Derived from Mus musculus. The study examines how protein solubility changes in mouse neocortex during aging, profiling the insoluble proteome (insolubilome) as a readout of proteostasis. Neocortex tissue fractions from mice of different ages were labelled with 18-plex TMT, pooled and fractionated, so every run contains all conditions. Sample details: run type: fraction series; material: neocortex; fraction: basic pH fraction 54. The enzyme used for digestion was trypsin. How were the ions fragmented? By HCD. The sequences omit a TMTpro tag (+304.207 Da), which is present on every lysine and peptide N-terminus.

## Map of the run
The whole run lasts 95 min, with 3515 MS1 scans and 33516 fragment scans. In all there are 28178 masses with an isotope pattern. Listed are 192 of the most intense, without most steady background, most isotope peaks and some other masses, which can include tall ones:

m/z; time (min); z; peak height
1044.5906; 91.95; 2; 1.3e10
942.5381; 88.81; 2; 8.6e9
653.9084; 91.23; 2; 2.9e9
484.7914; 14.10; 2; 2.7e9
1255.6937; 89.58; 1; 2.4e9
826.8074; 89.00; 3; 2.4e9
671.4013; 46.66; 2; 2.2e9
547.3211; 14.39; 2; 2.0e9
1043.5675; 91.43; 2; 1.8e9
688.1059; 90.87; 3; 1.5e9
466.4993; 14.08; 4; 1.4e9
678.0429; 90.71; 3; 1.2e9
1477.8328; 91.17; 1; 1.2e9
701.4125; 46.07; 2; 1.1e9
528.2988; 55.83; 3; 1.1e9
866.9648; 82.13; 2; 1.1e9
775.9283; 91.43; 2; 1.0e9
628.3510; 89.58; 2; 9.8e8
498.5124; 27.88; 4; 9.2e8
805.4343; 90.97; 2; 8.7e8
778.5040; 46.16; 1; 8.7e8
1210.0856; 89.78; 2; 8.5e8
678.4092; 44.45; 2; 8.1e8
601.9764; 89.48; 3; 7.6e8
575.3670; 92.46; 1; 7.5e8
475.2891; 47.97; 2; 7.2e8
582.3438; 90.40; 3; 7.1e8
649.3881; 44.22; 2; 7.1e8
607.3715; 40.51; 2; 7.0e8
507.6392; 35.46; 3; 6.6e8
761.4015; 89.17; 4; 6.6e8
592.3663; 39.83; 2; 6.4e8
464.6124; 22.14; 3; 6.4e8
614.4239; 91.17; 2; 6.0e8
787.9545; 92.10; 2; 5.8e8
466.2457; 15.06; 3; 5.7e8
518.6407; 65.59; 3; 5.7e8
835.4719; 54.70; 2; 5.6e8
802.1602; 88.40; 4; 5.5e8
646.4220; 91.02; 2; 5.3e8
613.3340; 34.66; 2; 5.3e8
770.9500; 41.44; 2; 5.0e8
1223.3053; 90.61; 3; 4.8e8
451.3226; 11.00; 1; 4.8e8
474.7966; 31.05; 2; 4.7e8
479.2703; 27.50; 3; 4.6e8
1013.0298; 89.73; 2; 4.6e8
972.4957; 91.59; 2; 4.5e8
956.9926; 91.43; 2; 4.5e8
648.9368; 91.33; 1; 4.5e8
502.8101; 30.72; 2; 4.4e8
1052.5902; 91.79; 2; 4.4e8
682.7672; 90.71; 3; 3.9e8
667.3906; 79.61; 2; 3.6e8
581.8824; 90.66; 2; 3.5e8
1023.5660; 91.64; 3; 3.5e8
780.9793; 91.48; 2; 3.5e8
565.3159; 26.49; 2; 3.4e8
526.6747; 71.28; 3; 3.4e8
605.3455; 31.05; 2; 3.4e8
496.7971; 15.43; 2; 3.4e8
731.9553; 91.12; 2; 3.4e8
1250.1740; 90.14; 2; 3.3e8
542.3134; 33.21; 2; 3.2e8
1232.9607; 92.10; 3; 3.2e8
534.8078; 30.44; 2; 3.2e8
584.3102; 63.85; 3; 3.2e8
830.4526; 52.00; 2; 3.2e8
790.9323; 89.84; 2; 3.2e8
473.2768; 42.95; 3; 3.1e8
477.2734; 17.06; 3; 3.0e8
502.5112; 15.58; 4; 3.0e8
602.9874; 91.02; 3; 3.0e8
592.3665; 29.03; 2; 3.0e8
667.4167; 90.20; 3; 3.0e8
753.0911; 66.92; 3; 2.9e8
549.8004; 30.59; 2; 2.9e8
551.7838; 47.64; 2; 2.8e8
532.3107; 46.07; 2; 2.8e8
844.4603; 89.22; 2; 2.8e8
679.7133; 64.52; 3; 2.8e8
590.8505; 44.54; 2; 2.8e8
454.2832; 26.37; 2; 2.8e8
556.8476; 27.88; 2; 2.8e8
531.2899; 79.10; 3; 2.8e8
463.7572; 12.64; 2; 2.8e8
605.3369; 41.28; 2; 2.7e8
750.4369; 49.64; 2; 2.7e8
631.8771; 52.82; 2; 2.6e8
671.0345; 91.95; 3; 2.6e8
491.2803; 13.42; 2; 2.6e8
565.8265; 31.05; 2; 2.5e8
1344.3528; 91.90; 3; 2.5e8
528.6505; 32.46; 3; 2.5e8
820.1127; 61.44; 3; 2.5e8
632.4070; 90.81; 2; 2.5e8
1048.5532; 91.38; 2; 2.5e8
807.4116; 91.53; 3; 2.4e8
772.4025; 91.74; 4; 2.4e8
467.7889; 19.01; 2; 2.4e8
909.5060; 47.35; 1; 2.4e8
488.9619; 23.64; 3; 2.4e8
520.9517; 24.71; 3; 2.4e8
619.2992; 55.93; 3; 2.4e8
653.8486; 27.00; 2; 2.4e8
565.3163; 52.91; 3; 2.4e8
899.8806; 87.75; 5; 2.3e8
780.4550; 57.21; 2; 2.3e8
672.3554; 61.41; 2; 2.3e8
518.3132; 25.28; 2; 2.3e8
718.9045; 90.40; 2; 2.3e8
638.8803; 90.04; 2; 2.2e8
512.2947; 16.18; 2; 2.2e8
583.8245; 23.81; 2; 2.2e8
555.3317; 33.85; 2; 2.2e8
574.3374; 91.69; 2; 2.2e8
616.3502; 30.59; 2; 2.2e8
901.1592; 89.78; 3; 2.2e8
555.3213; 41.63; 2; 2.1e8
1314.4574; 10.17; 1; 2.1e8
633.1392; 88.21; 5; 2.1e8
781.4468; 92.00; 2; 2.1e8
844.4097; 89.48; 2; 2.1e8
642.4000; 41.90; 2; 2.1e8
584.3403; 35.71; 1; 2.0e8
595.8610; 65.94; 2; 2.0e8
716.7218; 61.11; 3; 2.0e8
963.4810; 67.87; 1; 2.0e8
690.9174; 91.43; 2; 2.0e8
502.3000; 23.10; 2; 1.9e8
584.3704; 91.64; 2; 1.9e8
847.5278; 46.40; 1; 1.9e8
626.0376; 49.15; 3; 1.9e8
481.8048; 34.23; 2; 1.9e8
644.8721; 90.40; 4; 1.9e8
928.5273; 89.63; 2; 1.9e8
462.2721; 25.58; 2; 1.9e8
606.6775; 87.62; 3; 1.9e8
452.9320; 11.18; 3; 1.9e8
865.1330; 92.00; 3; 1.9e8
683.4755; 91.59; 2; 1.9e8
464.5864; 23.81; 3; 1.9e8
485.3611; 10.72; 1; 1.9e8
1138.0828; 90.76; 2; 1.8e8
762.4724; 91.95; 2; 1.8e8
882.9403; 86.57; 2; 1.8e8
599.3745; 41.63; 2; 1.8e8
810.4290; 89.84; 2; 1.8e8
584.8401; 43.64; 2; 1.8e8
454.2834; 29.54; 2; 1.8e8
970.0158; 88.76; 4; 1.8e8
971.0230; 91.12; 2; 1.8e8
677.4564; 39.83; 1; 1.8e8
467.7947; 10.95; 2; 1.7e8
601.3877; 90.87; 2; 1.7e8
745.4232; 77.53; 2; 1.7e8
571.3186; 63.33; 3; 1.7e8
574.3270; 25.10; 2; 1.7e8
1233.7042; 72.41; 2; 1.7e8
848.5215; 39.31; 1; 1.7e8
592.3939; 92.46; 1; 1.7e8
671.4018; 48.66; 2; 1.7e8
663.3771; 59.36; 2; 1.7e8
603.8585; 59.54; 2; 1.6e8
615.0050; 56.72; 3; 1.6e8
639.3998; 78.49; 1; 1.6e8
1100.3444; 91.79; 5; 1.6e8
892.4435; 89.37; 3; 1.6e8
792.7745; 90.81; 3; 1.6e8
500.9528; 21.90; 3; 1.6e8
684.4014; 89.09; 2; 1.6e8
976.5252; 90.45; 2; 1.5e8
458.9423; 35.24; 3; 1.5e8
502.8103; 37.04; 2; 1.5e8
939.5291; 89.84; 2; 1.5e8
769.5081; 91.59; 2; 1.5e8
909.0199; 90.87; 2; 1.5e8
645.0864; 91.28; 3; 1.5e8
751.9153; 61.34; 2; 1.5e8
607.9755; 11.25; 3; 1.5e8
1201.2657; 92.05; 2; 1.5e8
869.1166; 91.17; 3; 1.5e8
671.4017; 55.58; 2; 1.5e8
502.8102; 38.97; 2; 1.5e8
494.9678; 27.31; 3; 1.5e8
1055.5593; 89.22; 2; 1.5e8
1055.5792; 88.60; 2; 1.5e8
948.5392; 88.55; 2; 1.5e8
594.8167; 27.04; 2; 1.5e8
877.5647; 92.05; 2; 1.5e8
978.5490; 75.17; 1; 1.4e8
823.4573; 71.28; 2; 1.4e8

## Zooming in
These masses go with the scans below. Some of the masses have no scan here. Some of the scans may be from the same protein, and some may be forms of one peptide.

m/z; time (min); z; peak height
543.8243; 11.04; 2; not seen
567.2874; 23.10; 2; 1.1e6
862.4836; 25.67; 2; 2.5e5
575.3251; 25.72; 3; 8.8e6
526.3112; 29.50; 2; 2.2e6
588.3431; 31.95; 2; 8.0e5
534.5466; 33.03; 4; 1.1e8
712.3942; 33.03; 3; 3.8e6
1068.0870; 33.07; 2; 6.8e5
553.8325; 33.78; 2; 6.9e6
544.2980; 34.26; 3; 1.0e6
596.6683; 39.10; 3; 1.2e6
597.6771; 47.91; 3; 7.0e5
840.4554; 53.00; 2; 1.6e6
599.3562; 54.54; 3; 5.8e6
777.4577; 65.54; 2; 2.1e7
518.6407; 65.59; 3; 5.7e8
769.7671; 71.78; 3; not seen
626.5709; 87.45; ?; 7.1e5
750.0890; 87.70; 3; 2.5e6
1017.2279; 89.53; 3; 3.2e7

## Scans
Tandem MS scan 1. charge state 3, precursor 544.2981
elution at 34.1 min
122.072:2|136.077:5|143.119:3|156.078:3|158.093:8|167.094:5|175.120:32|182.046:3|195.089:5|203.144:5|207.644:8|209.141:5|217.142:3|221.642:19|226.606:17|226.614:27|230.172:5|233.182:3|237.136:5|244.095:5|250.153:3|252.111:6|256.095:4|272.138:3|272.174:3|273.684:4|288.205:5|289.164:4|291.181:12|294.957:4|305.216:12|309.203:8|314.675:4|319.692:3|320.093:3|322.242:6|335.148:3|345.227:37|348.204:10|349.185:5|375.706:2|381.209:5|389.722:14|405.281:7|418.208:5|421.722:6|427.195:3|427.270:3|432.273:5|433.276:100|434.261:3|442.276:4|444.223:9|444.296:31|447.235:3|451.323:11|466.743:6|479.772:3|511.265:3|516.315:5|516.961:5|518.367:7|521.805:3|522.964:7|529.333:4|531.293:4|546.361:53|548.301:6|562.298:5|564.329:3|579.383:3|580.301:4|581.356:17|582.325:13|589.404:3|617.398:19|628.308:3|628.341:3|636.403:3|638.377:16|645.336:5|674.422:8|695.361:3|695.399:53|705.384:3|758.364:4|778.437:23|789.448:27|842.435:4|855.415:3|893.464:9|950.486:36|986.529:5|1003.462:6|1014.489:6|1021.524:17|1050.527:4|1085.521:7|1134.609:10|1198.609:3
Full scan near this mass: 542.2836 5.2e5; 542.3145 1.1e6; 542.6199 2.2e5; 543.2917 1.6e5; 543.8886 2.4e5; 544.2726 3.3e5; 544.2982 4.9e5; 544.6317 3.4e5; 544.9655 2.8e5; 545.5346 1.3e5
ID: QIAGDM(ox)GGHVGIR
Probability correct: 99%
Source protein: Transmembrane protein 132A (Tmem132a, Q922P8)
Assignments:
175.12,y1
288.21,y2
345.23,y3
444.30,y4
581.36,y5
291.18,y5^2
638.38,y6
319.69,y6^2
695.40,y7
348.20,y7^2
842.44,y8
421.72,y8^2
1014.49,y10
1085.52,y11
1198.61,y12
433.28,b1
546.36,b2
617.40,b3
674.42,b4
789.45,b5
1050.53,b8
158.09,y1-NH3
427.27,y4-NH3
564.33,y5-NH3
778.44,y8-CH4SO
389.72,y8-CH4SO^2
893.46,y9-CH4SO
950.49,y10-CH4SO
1021.52,y11-CH4SO
1134.61,y12-CH4SO
529.33,b2-NH3
986.53,b8-CH4SO
405.28,a1
518.37,a2
589.40,a3
522.96,precursor-CH4SO^3
167.09,int(GH-CO)
195.09,int(GH)
209.14,int(HV-CO)
237.14,int(HV)
244.10,int(AGD)
252.11,int(GGH)
320.09,int(GDM(ox))
305.22,tag ion

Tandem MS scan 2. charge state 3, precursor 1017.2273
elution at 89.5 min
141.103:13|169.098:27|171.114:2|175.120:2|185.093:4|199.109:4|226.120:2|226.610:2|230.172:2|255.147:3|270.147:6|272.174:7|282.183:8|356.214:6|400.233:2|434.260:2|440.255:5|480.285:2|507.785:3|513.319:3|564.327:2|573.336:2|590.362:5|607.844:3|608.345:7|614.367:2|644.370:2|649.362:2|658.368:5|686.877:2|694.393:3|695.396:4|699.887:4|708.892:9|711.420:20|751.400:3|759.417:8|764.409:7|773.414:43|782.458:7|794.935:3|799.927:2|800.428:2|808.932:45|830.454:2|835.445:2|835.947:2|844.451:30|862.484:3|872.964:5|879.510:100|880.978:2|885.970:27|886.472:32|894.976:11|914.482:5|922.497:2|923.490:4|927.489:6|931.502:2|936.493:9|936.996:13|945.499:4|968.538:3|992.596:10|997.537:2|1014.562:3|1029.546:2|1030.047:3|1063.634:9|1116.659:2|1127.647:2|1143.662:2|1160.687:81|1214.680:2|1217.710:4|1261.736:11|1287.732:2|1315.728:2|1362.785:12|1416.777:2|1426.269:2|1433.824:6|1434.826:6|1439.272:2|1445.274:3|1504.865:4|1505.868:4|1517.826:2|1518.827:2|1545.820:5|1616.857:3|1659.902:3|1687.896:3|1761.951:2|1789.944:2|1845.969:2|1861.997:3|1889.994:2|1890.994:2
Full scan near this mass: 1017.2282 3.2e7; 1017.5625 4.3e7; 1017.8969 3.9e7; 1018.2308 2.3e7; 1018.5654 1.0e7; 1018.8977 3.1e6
ID: ERPPTELSTTEAATTPALPAPTLQPR
Probability correct: 99%
Source protein: Muscarinic acetylcholine receptor M4 (Chrm4, P32211)
Assignments:
175.12,y1
272.17,y2
400.23,y3
513.32,y4
614.37,y5
711.42,y6
356.21,y6^2
782.46,y7
879.51,y8
440.26,y8^2
992.60,y9
1063.63,y10
1160.69,y11
1261.74,y12
1362.79,y13
1433.82,y14
1504.87,y15
434.26,b1
590.36,b2
1014.56,b6
507.79,b6^2
1127.65,b7
564.33,b7^2
1214.68,b8
607.84,b8^2
1315.73,b9
658.37,b9^2
1416.78,b10
708.89,b10^2
1545.82,b11
773.41,b11^2
1616.86,b12
808.93,b12^2
1687.90,b13
844.45,b13^2
894.98,b14^2
1889.99,b15
945.50,b15^2
1029.55,b17^2
255.15,y2-NH3
694.39,y6-NH3
862.48,y8-NH3
1143.66,y11-NH3
573.34,b2-NH3
997.54,b6-NH3
649.36,b9-H2O^2
699.89,b10-H2O^2
764.41,b11-H2O^2
799.93,b12-H2O^2
835.45,b13-H2O^2
885.97,b14-H2O^2
936.49,b15-H2O^2
1287.73,a9
1517.83,a11
1659.90,a13
1862.00,a15
141.10,int(PA-CO)
169.10,int(PA)
171.11,int(PT-CO)
199.11,int(PT)
226.12,int(QP)
270.15,int(TPA)
282.18,int(PAL)
480.29,int(PAPTL)
608.35,int(PAPTLQ)
800.43,b12-H2O^2 iso1
835.95,b13-H2O^2 iso1
886.47,b14-H2O^2 iso1
937.00,b15-H2O^2 iso1
1030.05,b17^2 iso1
1434.83,y14 iso1
1505.87,y15 iso1
1518.83,a11 iso1
1890.99,b15 iso1

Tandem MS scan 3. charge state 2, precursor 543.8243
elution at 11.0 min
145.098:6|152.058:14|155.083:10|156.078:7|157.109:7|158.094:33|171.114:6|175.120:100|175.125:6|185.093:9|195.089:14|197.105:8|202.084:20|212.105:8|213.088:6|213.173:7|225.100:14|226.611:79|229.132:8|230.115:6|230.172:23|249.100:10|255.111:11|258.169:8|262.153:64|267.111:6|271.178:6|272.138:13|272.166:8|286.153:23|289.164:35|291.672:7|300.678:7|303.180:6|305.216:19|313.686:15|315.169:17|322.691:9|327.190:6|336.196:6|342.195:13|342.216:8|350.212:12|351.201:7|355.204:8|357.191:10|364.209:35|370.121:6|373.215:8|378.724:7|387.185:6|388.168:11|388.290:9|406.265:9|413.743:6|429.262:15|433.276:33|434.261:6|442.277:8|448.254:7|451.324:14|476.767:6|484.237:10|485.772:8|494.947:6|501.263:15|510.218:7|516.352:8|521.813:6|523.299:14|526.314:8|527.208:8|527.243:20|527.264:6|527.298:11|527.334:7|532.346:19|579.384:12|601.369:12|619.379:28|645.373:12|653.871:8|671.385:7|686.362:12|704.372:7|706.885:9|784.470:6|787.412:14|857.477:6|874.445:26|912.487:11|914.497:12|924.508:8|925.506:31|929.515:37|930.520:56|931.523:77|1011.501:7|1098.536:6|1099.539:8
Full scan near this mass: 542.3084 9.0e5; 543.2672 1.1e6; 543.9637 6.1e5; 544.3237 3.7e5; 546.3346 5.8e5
ID: HGTALQR
Probability correct: 90%
Source protein: Oxysterol-binding protein 1 (Osbp, Q3B7Z2)
Assignments:
175.12,y1
303.18,y2
645.37,y6
442.28,b1
671.39,b4
336.20,b4^2
784.47,b5
157.11,y1-H2O
158.09,y1-NH3
286.15,y2-NH3
327.19,b4-H2O^2
448.25,b6-NH3^2
305.22,tag ion

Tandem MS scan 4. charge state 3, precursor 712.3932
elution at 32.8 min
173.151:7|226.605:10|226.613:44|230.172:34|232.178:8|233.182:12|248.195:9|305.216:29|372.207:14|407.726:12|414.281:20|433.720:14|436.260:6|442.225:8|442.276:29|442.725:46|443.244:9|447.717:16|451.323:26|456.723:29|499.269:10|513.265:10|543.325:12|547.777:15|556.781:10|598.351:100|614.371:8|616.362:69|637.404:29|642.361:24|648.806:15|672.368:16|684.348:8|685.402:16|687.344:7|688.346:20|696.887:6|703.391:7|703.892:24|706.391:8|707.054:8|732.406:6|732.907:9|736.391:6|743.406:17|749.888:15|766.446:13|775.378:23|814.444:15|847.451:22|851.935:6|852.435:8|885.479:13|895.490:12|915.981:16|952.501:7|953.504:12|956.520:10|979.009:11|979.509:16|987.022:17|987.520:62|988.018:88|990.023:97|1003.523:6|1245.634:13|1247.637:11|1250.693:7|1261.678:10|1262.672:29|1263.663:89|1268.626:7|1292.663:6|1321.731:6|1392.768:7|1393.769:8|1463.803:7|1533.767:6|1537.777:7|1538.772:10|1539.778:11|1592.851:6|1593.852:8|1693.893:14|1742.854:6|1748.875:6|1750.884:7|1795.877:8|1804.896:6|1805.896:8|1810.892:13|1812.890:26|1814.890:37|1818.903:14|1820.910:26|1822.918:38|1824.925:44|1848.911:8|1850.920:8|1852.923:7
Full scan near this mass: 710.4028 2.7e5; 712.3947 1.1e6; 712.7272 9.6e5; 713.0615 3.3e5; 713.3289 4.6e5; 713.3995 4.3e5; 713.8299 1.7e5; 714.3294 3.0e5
ID: HTEAAAAQREEWK
Probability correct: 99%
Source protein: Heterogeneous nuclear ribonucleoprotein D0 (Hnrnpd, Q60668)
Assignments:
451.32,y1
637.40,y2
766.45,y3
895.49,y4
1250.69,y7
1321.73,y8
1392.77,y9
696.89,y9^2
1463.80,y10
732.41,y10^2
1592.85,y11
1693.89,y12
847.45,y12^2
442.28,b1
543.33,b2
672.37,b3
743.41,b4
372.21,b4^2
814.44,b5
407.73,b5^2
885.48,b6
443.24,b6^2
956.52,b7
749.89,b11^2
414.28,a1
706.39,precursor-H2O^3
305.22,tag ion
732.91,y10^2 iso1
1393.77,y9 iso1
1593.85,y11 iso1

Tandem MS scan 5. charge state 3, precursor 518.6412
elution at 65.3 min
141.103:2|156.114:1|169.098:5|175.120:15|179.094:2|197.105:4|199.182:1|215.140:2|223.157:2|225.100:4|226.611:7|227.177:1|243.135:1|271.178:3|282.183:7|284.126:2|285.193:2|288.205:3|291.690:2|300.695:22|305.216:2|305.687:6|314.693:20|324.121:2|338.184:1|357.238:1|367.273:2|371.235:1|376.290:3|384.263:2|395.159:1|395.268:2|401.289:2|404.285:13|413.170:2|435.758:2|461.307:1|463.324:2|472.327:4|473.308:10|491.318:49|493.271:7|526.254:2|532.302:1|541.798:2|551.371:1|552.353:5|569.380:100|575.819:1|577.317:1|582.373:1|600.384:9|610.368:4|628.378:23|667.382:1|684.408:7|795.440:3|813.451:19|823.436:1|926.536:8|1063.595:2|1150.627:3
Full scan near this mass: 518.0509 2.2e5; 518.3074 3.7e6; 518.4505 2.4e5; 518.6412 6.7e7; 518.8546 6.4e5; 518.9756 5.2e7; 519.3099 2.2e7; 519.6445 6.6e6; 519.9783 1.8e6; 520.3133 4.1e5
ID: VSHIEDPALIR
Probability correct: 99%
Source protein: NADH dehydrogenase [ubiquinone] 1 beta subcomplex subunit 4 (Ndufb4, Q9CQC7)
Assignments:
175.12,y1
288.21,y2
401.29,y3
472.33,y4
569.38,y5
285.19,y5^2
684.41,y6
813.45,y7
926.54,y8
1063.60,y9
532.30,y9^2
1150.63,y10
575.82,y10^2
404.29,b1
491.32,b2
628.38,b3
314.69,b3^2
371.24,b4^2
435.76,b5^2
493.27,b6^2
541.80,b7^2
577.32,b8^2
271.18,y2-NH3
384.26,y3-NH3
552.35,y5-NH3
667.38,y6-NH3
795.44,y7-H2O
473.31,b2-H2O
610.37,b3-H2O
305.69,b3-H2O^2
376.29,a1
463.32,a2
600.38,a3
141.10,int(PA-CO)
169.10,int(PA)
197.11,int(SH-CO)
199.18,int(LI-CO)
215.14,int(IE-CO)
225.10,int(SH)
227.18,int(LI)
243.14,int(IE)
282.18,int(PAL)
284.13,int(DPA)
338.18,int(SHI)
395.27,int(PALI)
413.17,int(EDPA)
305.22,tag ion

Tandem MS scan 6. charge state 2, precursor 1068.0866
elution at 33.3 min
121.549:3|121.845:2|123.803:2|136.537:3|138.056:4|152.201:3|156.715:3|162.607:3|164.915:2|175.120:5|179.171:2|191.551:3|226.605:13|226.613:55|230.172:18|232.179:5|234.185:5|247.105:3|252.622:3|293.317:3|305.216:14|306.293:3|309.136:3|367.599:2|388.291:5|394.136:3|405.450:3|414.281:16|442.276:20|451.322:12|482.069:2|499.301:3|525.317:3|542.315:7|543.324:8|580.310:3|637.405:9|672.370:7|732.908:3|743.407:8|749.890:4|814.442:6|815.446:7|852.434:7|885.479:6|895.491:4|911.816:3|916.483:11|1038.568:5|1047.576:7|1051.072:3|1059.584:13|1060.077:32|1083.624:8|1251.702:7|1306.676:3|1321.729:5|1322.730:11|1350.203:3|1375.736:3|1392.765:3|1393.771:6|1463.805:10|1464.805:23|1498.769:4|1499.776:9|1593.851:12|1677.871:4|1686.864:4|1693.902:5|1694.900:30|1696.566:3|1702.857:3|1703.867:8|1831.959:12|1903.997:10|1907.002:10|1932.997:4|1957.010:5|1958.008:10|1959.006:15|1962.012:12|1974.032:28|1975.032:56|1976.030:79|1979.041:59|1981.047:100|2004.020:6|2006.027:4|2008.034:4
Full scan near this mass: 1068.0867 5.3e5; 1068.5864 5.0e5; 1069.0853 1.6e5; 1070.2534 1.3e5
The same neutral mass as scan 4, at another charge and at about the same time. Shared peaks include that scan's b11^2, y1, y2, y4, y8, y9, y10 and y12.
ID: HTEAAAAQREEWK
Probability correct: 99%
Source protein: Heterogeneous nuclear ribonucleoprotein D0 (Hnrnpd, Q60668)
Assignments:
451.32,y1
637.41,y2
895.49,y4
1321.73,y8
1392.77,y9
1463.81,y10
1693.90,y12
442.28,b1
543.32,b2
672.37,b3
743.41,b4
814.44,b5
885.48,b6
1498.77,b11
749.89,b11^2
1375.74,y9-NH3
525.32,b2-H2O
414.28,a1
1059.58,precursor-NH3^2
305.22,tag ion
1060.08,precursor-NH3^2 iso1
1393.77,y9 iso1

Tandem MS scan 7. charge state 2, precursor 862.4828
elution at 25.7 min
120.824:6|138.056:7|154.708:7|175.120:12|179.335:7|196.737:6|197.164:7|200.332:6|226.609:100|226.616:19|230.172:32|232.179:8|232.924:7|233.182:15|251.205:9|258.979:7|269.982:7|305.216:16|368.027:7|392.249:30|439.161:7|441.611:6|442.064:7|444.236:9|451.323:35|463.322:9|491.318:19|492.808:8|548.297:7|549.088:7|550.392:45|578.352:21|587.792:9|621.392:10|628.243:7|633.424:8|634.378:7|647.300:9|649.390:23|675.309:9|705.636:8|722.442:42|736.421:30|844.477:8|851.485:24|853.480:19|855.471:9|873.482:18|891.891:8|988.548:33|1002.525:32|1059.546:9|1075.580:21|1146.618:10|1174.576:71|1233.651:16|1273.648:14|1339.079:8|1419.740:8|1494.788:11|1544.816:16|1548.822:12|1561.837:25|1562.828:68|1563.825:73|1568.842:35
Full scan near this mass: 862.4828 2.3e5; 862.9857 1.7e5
ID: SVSASHEGDVK
Probability correct: 99%
Source protein: Delta(14)-sterol reductase LBR (Lbr, Q3U9G9)
Assignments:
451.32,y1
550.39,y2
722.44,y4
851.49,y5
988.55,y6
1075.58,y7
1146.62,y8
1233.65,y9
392.25,b1
491.32,b2
578.35,b3
649.39,b4
736.42,b5
873.48,b6
1002.53,b7
1059.55,b8
1174.58,b9
587.79,b9^2
1273.65,b10
855.47,b6-H2O
463.32,a2
621.39,a4
853.48,precursor-H2O^2
439.16,int(HEGD)
305.22,tag ion

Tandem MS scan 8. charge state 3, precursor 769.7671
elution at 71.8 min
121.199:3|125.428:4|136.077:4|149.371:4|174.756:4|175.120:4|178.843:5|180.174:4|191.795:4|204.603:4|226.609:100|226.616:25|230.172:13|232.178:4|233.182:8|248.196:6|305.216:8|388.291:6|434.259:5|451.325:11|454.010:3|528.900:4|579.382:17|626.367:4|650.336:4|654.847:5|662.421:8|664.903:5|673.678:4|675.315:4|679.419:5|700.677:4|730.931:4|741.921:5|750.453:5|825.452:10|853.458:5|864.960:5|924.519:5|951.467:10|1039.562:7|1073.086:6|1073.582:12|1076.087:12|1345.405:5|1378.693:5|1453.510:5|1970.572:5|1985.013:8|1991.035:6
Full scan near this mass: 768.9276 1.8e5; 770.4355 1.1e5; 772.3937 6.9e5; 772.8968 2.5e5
ID: ESESVDKVMDQK
Probability correct: 99%
Source protein: Heterogeneous nuclear ribonucleoprotein D0 (Hnrnpd, Q60668)
Assignments:
451.33,y1
579.38,y2
825.45,y4
924.52,y5
434.26,b1
650.34,b3
951.47,b6
741.92,b8^2
864.96,b10^2
305.22,tag ion

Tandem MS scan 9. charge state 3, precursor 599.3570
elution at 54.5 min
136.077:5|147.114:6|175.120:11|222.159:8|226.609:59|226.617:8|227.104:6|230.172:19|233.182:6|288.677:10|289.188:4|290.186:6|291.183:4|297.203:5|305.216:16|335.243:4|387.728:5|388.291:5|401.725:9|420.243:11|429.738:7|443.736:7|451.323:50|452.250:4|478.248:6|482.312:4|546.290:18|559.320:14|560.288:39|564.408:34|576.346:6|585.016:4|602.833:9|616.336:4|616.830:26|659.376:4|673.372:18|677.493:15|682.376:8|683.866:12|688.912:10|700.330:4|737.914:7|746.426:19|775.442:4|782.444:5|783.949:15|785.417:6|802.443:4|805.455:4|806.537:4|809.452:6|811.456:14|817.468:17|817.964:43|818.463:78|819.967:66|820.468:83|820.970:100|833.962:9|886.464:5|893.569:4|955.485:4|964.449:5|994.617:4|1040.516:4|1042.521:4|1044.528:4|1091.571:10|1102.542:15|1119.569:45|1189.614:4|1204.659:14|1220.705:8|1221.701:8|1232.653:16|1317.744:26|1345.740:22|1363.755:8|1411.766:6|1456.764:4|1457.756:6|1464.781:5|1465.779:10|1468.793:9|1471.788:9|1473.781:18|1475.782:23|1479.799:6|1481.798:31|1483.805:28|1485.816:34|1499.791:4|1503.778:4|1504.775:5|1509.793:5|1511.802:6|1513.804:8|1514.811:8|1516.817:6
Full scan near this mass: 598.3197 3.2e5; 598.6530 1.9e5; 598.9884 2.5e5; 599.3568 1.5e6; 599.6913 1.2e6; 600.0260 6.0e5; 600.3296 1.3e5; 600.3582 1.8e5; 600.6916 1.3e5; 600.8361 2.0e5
ID: DRPETSEILK
Probability correct: 99%
Source protein: Interferon-induced, double-stranded RNA-activated protein kinase (Eif2ak2, Q03963)
Assignments:
451.32,y1
564.41,y2
677.49,y3
806.54,y4
893.57,y5
994.62,y6
1220.71,y8
688.91,y9^2
420.24,b1
576.35,b2
288.68,b2^2
802.44,b4
401.73,b4^2
452.25,b5^2
1119.57,b7
560.29,b7^2
1232.65,b8
616.83,b8^2
1345.74,b9
673.37,b9^2
559.32,b2-NH3
785.42,b4-NH3
886.46,b5-NH3
443.74,b5-NH3^2
1102.54,b7-NH3
1091.57,a7
1204.66,a8
1317.74,a9
305.22,tag ion
1221.70,y8 iso1

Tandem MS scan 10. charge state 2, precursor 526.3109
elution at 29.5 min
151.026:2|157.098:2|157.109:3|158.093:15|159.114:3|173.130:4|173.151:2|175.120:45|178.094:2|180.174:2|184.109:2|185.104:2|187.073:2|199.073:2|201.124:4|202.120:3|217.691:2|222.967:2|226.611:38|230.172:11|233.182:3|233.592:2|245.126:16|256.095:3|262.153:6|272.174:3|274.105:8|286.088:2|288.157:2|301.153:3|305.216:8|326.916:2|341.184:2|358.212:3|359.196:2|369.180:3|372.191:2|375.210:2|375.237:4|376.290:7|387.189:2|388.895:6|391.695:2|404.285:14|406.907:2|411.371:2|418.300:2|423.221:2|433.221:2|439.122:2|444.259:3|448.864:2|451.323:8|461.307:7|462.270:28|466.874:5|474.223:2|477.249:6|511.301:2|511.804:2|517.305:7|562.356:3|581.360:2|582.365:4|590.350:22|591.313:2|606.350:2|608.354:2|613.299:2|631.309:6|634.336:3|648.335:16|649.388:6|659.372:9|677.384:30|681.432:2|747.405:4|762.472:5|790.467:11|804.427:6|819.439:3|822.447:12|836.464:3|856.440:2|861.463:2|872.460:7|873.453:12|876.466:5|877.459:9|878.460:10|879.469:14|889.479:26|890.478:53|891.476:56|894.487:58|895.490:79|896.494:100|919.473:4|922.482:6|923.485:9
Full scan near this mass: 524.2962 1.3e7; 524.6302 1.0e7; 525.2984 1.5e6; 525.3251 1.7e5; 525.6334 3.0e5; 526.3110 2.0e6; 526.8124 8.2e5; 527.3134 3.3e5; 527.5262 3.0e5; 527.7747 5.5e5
ID: VGESLSR
Probability correct: 99%
Source protein: Nicotinamide/nicotinic acid mononucleotide adenylyltransferase 2 (Nmnat2, Q8BNJ3)
Assignments:
175.12,y1
262.15,y2
375.24,y3
462.27,y4
591.31,y5
648.34,y6
404.29,b1
461.31,b2
590.35,b3
677.38,b4
790.47,b5
157.11,y1-H2O
158.09,y1-NH3
245.13,y2-NH3
358.21,y3-NH3
444.26,y4-H2O
631.31,y6-NH3
659.37,b4-H2O
376.29,a1
562.36,a3
649.39,a4
762.47,a5
517.31,precursor-H2O^2
256.10,int(GES-H2O)
274.11,int(GES)
288.16,int(SLS)
387.19,int(GESL)
305.22,tag ion

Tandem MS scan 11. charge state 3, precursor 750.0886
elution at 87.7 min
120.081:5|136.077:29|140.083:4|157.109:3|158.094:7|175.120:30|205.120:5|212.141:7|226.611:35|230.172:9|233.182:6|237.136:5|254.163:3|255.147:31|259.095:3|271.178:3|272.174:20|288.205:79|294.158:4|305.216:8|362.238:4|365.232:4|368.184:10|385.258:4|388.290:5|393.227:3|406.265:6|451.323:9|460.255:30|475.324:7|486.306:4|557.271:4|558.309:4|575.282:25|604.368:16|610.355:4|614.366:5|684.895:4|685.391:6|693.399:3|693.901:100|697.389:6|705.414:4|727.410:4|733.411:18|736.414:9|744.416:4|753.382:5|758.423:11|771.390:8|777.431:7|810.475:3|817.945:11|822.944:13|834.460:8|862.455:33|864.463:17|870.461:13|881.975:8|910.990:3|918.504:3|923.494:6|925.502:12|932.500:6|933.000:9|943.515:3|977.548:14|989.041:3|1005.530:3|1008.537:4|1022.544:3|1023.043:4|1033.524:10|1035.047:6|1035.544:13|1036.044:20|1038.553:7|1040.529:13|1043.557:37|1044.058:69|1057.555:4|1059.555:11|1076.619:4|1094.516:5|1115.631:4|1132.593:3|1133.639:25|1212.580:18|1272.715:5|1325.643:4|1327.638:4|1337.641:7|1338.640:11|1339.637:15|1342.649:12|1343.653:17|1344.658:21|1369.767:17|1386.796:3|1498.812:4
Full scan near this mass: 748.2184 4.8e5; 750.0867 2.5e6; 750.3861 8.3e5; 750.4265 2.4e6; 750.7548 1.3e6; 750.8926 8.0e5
ID: GLEEEPRGVISYQTLPR
Probability correct: 99%
Source protein: Pleckstrin homology domain containing, family A member 5 (Plekha5, E9Q6H8)
Assignments:
175.12,y1
272.17,y2
385.26,y3
486.31,y4
614.37,y5
777.43,y6
864.46,y7
977.55,y8
1076.62,y9
1133.64,y10
1386.80,y12
693.90,y12^2
758.42,y13^2
822.94,y14^2
362.24,b1
475.32,b2
604.37,b3
733.41,b4
862.46,b5
558.31,b7^2
736.41,b11^2
817.95,b12^2
881.98,b13^2
932.50,b14^2
989.04,b15^2
157.11,y1-H2O
158.09,y1-NH3
254.16,y2-H2O
255.15,y2-NH3
1115.63,y10-H2O
1272.72,y11-NH3
1369.77,y12-NH3
684.90,y12-H2O^2
685.39,y12-NH3^2
1498.81,y13-NH3
727.41,b11-H2O^2
923.49,b14-H2O^2
705.41,a4
834.46,a5
744.42,precursor-NH3^3
259.10,int(EE)
136.08,imm. Y
305.22,tag ion
933.00,b14^2 iso1

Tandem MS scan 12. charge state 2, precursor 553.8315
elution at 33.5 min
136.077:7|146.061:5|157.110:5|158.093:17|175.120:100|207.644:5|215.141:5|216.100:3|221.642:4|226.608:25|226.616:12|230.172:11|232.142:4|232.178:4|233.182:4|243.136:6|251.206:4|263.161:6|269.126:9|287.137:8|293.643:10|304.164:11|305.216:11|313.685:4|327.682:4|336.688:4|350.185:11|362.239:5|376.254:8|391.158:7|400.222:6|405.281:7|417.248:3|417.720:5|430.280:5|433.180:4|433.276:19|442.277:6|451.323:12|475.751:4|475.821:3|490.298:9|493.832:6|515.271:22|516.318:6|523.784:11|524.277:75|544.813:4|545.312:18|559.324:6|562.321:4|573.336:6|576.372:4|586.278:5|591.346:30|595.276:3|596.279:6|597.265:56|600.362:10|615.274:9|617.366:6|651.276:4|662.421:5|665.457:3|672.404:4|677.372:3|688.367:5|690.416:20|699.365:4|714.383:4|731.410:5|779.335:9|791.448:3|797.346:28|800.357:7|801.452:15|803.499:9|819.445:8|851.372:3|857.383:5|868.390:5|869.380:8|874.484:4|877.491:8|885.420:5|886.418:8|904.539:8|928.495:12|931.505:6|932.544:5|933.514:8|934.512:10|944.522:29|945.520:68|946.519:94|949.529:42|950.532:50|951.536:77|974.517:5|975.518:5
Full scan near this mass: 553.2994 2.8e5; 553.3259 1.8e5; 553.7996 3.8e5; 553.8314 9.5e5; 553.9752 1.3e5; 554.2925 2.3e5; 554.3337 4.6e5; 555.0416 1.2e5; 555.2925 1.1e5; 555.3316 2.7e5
ID: ANTVLER
Probability correct: 99%
Source protein: Proton-transporting V-type ATPase complex assembly regulator TMEM9 (Tmem9, Q9CR23)
Assignments:
175.12,y1
304.16,y2
417.25,y3
516.32,y4
617.37,y5
731.41,y6
376.25,b1
490.30,b2
591.35,b3
690.42,b4
803.50,b5
932.54,b6
157.11,y1-H2O
158.09,y1-NH3
287.14,y2-NH3
400.22,y3-NH3
714.38,y6-NH3
573.34,b3-H2O
672.40,b4-H2O
662.42,a4
305.22,tag ion

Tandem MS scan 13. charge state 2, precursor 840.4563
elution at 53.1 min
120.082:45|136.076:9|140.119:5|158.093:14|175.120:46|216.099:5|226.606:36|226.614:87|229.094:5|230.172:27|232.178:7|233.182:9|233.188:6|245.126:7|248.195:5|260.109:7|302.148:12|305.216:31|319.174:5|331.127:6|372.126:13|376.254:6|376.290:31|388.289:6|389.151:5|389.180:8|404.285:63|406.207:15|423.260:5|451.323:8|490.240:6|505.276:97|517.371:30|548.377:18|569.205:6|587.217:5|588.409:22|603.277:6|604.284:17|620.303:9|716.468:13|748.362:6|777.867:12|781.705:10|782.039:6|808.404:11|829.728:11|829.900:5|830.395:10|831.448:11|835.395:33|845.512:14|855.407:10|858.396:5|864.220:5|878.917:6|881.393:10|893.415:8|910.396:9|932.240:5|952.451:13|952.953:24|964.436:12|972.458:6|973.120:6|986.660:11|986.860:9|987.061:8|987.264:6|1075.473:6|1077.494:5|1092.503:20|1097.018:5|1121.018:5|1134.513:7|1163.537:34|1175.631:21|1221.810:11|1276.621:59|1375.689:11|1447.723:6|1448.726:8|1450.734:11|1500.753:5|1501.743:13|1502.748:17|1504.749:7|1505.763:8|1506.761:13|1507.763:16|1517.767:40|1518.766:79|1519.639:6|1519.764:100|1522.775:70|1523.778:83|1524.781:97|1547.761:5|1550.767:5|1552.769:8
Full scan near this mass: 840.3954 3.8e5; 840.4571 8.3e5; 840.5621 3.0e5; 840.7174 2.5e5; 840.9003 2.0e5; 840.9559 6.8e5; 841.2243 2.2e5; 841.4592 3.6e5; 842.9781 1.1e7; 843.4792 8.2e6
ID: VLAQESQDVSGSR
Probability correct: 99%
Source protein: Cyclin-dependent kinase inhibitor 1B (Cdkn1b, P46414)
Assignments:
175.12,y1
319.17,y3
406.21,y4
505.28,y5
620.30,y6
748.36,y7
835.40,y8
964.44,y9
1092.50,y10
1163.54,y11
1276.62,y12
404.29,b1
517.37,b2
588.41,b3
716.47,b4
845.51,b5
1175.63,b8
158.09,y1-NH3
245.13,y2-NH3
302.15,y3-NH3
389.18,y4-NH3
603.28,y6-NH3
1075.47,y10-NH3
376.29,a1
831.45,precursor-H2O^2
331.13,int(SQD)
305.22,tag ion

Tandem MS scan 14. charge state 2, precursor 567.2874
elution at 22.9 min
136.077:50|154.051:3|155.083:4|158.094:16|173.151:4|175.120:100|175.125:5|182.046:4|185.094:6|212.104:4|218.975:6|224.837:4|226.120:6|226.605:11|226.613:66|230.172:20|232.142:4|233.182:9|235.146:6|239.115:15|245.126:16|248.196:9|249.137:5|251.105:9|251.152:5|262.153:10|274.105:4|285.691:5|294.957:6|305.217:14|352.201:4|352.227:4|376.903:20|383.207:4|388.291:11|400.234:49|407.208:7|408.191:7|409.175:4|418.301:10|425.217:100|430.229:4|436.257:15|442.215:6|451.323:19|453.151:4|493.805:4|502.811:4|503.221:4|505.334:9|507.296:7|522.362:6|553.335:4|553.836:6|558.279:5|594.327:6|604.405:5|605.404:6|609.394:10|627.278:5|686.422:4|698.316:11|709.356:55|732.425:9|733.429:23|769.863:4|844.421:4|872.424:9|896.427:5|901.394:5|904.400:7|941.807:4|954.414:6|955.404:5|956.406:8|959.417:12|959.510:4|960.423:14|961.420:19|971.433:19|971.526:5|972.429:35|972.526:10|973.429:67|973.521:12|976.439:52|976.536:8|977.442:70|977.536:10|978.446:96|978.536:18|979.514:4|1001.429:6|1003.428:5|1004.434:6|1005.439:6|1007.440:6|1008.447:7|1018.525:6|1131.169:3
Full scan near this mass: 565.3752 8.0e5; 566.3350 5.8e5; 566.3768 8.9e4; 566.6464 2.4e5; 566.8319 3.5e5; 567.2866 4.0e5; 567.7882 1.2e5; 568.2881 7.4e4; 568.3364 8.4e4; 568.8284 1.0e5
ID: MASDYSR
Probability correct: 99%
Source protein: HECT-type E3 ubiquitin transferase (Herc1, E9PZP8)
Assignments:
175.12,y1
262.15,y2
425.22,y3
627.28,y5
698.32,y6
436.26,b1
507.30,b2
594.33,b3
709.36,b4
872.42,b5
158.09,y1-NH3
245.13,y2-NH3
407.21,y3-H2O
408.19,y3-NH3
844.42,a5
558.28,precursor-H2O^2
274.11,int(ASD)
136.08,imm. Y
305.22,tag ion

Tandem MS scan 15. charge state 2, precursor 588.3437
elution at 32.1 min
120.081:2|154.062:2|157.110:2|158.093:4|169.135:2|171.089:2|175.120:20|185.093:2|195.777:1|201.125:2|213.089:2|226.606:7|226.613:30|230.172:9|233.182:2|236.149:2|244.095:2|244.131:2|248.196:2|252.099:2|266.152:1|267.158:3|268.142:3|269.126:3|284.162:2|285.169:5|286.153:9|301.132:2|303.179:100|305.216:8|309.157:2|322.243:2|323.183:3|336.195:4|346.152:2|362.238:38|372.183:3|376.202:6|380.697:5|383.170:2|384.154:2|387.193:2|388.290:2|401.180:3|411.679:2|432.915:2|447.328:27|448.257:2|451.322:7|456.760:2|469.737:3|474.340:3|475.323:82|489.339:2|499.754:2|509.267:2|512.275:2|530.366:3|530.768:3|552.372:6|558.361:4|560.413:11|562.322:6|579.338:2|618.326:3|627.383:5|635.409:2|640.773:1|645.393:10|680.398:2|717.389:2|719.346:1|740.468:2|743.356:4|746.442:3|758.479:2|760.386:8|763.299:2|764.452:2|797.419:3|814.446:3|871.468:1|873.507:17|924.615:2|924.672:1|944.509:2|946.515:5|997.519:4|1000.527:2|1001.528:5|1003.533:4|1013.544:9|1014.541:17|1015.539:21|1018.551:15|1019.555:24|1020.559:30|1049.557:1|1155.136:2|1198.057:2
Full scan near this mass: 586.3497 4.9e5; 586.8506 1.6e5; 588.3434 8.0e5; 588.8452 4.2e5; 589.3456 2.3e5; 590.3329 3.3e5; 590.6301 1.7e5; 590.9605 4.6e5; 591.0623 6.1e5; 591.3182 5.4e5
ID: GPVSLDQR
Probability correct: 99%
Source protein: Ubiquitin-like modifier-activating enzyme ATG7 (Atg7, Q9D906)
Assignments:
175.12,y1
303.18,y2
266.15,y4^2
618.33,y5
717.39,y6
814.45,y7
362.24,b1
558.36,b3
645.39,b4
758.48,b5
873.51,b6
157.11,y1-H2O
158.09,y1-NH3
285.17,y2-H2O
286.15,y2-NH3
401.18,y3-NH3
797.42,y7-NH3
627.38,b4-H2O
740.47,b5-H2O
530.37,a3
579.34,precursor-H2O^2
284.16,int(PVS)
512.28,int(PVSLD)
305.22,tag ion

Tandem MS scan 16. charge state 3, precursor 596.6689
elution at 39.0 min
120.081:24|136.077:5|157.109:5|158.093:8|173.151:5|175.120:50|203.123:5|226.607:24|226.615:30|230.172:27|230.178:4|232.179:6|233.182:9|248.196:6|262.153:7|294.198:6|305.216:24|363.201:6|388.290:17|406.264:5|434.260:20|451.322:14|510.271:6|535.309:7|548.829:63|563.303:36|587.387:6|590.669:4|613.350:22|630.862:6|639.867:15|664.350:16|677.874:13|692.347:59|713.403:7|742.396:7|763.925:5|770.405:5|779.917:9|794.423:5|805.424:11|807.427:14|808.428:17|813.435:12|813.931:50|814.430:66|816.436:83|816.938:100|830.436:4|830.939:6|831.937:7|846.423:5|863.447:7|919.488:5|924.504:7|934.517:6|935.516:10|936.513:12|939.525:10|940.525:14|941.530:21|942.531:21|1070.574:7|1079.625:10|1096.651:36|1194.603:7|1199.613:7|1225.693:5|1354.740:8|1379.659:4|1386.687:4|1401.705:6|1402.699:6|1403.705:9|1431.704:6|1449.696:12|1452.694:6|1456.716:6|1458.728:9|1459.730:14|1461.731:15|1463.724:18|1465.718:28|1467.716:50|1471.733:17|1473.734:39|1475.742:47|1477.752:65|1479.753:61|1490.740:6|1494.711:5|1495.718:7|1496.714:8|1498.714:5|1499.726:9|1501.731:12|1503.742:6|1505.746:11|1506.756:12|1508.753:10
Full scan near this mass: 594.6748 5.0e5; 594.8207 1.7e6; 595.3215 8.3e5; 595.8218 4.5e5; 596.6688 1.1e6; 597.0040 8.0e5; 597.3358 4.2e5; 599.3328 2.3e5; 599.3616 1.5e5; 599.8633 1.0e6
ID: EEEPGKFTSR
Probability correct: 99%
Source protein: Diacylglycerol kinase theta (Dgkq, Q6P5E8)
Assignments:
175.12,y1
262.15,y2
363.20,y3
510.27,y4
1096.65,y7
548.83,y7^2
1225.69,y8
613.35,y8^2
1354.74,y9
677.87,y9^2
434.26,b1
563.30,b2
692.35,b3
846.42,b5
639.87,b6^2
713.40,b7^2
763.93,b8^2
157.11,y1-H2O
158.09,y1-NH3
1079.63,y7-NH3
630.86,b6-H2O^2
406.26,a1
535.31,a2
664.35,a3
590.67,precursor-H2O^3
587.39,int(PGK)
120.08,imm. F
305.22,tag ion

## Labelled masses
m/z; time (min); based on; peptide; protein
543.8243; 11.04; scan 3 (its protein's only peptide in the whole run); HGTALQR; Osbp (rests on one peptide)
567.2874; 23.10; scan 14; MASDYSR; Herc1
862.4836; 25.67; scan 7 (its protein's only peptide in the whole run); SVSASHEGDVK; Lbr (rests on one peptide)
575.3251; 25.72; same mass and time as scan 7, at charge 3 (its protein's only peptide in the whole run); SVSASHEGDVK; Lbr (rests on one peptide)
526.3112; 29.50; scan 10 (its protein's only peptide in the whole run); VGESLSR; Nmnat2 (rests on one peptide)
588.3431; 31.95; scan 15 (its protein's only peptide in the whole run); GPVSLDQR; Atg7 (rests on one peptide)
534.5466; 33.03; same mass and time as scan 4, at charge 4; HTEAAAAQREEWK; Hnrnpd
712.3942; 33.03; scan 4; HTEAAAAQREEWK; Hnrnpd
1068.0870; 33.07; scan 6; HTEAAAAQREEWK; Hnrnpd
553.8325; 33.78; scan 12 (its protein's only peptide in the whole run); ANTVLER; Tmem9 (rests on one peptide)
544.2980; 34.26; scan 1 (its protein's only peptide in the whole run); QIAGDM(ox)GGHVGIR; Tmem132a (rests on one peptide)
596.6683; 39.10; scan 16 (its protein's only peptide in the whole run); EEEPGKFTSR; Dgkq (rests on one peptide)
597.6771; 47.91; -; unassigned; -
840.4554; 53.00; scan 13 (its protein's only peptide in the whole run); VLAQESQDVSGSR; Cdkn1b (rests on one peptide)
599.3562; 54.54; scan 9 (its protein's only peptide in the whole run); DRPETSEILK; Eif2ak2 (rests on one peptide)
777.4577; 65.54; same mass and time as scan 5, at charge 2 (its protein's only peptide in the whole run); VSHIEDPALIR; Ndufb4 (rests on one peptide)
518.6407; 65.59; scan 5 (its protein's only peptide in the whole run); VSHIEDPALIR; Ndufb4 (rests on one peptide)
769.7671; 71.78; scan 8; ESESVDKVMDQK; Hnrnpd
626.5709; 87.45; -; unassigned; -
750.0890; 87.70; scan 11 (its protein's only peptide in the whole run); GLEEEPRGVISYQTLPR; Plekha5 (rests on one peptide)
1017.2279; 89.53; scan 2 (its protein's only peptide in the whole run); ERPPTELSTTEAATTPALPAPTLQPR; Chrm4 (rests on one peptide)

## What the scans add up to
- Scans 4, 6 and 8: 2 peptides of Heterogeneous nuclear ribonucleoprotein D0 (Hnrnpd, Q60668). These scans cover residues 86-98 and 147-158 of its 355 residues.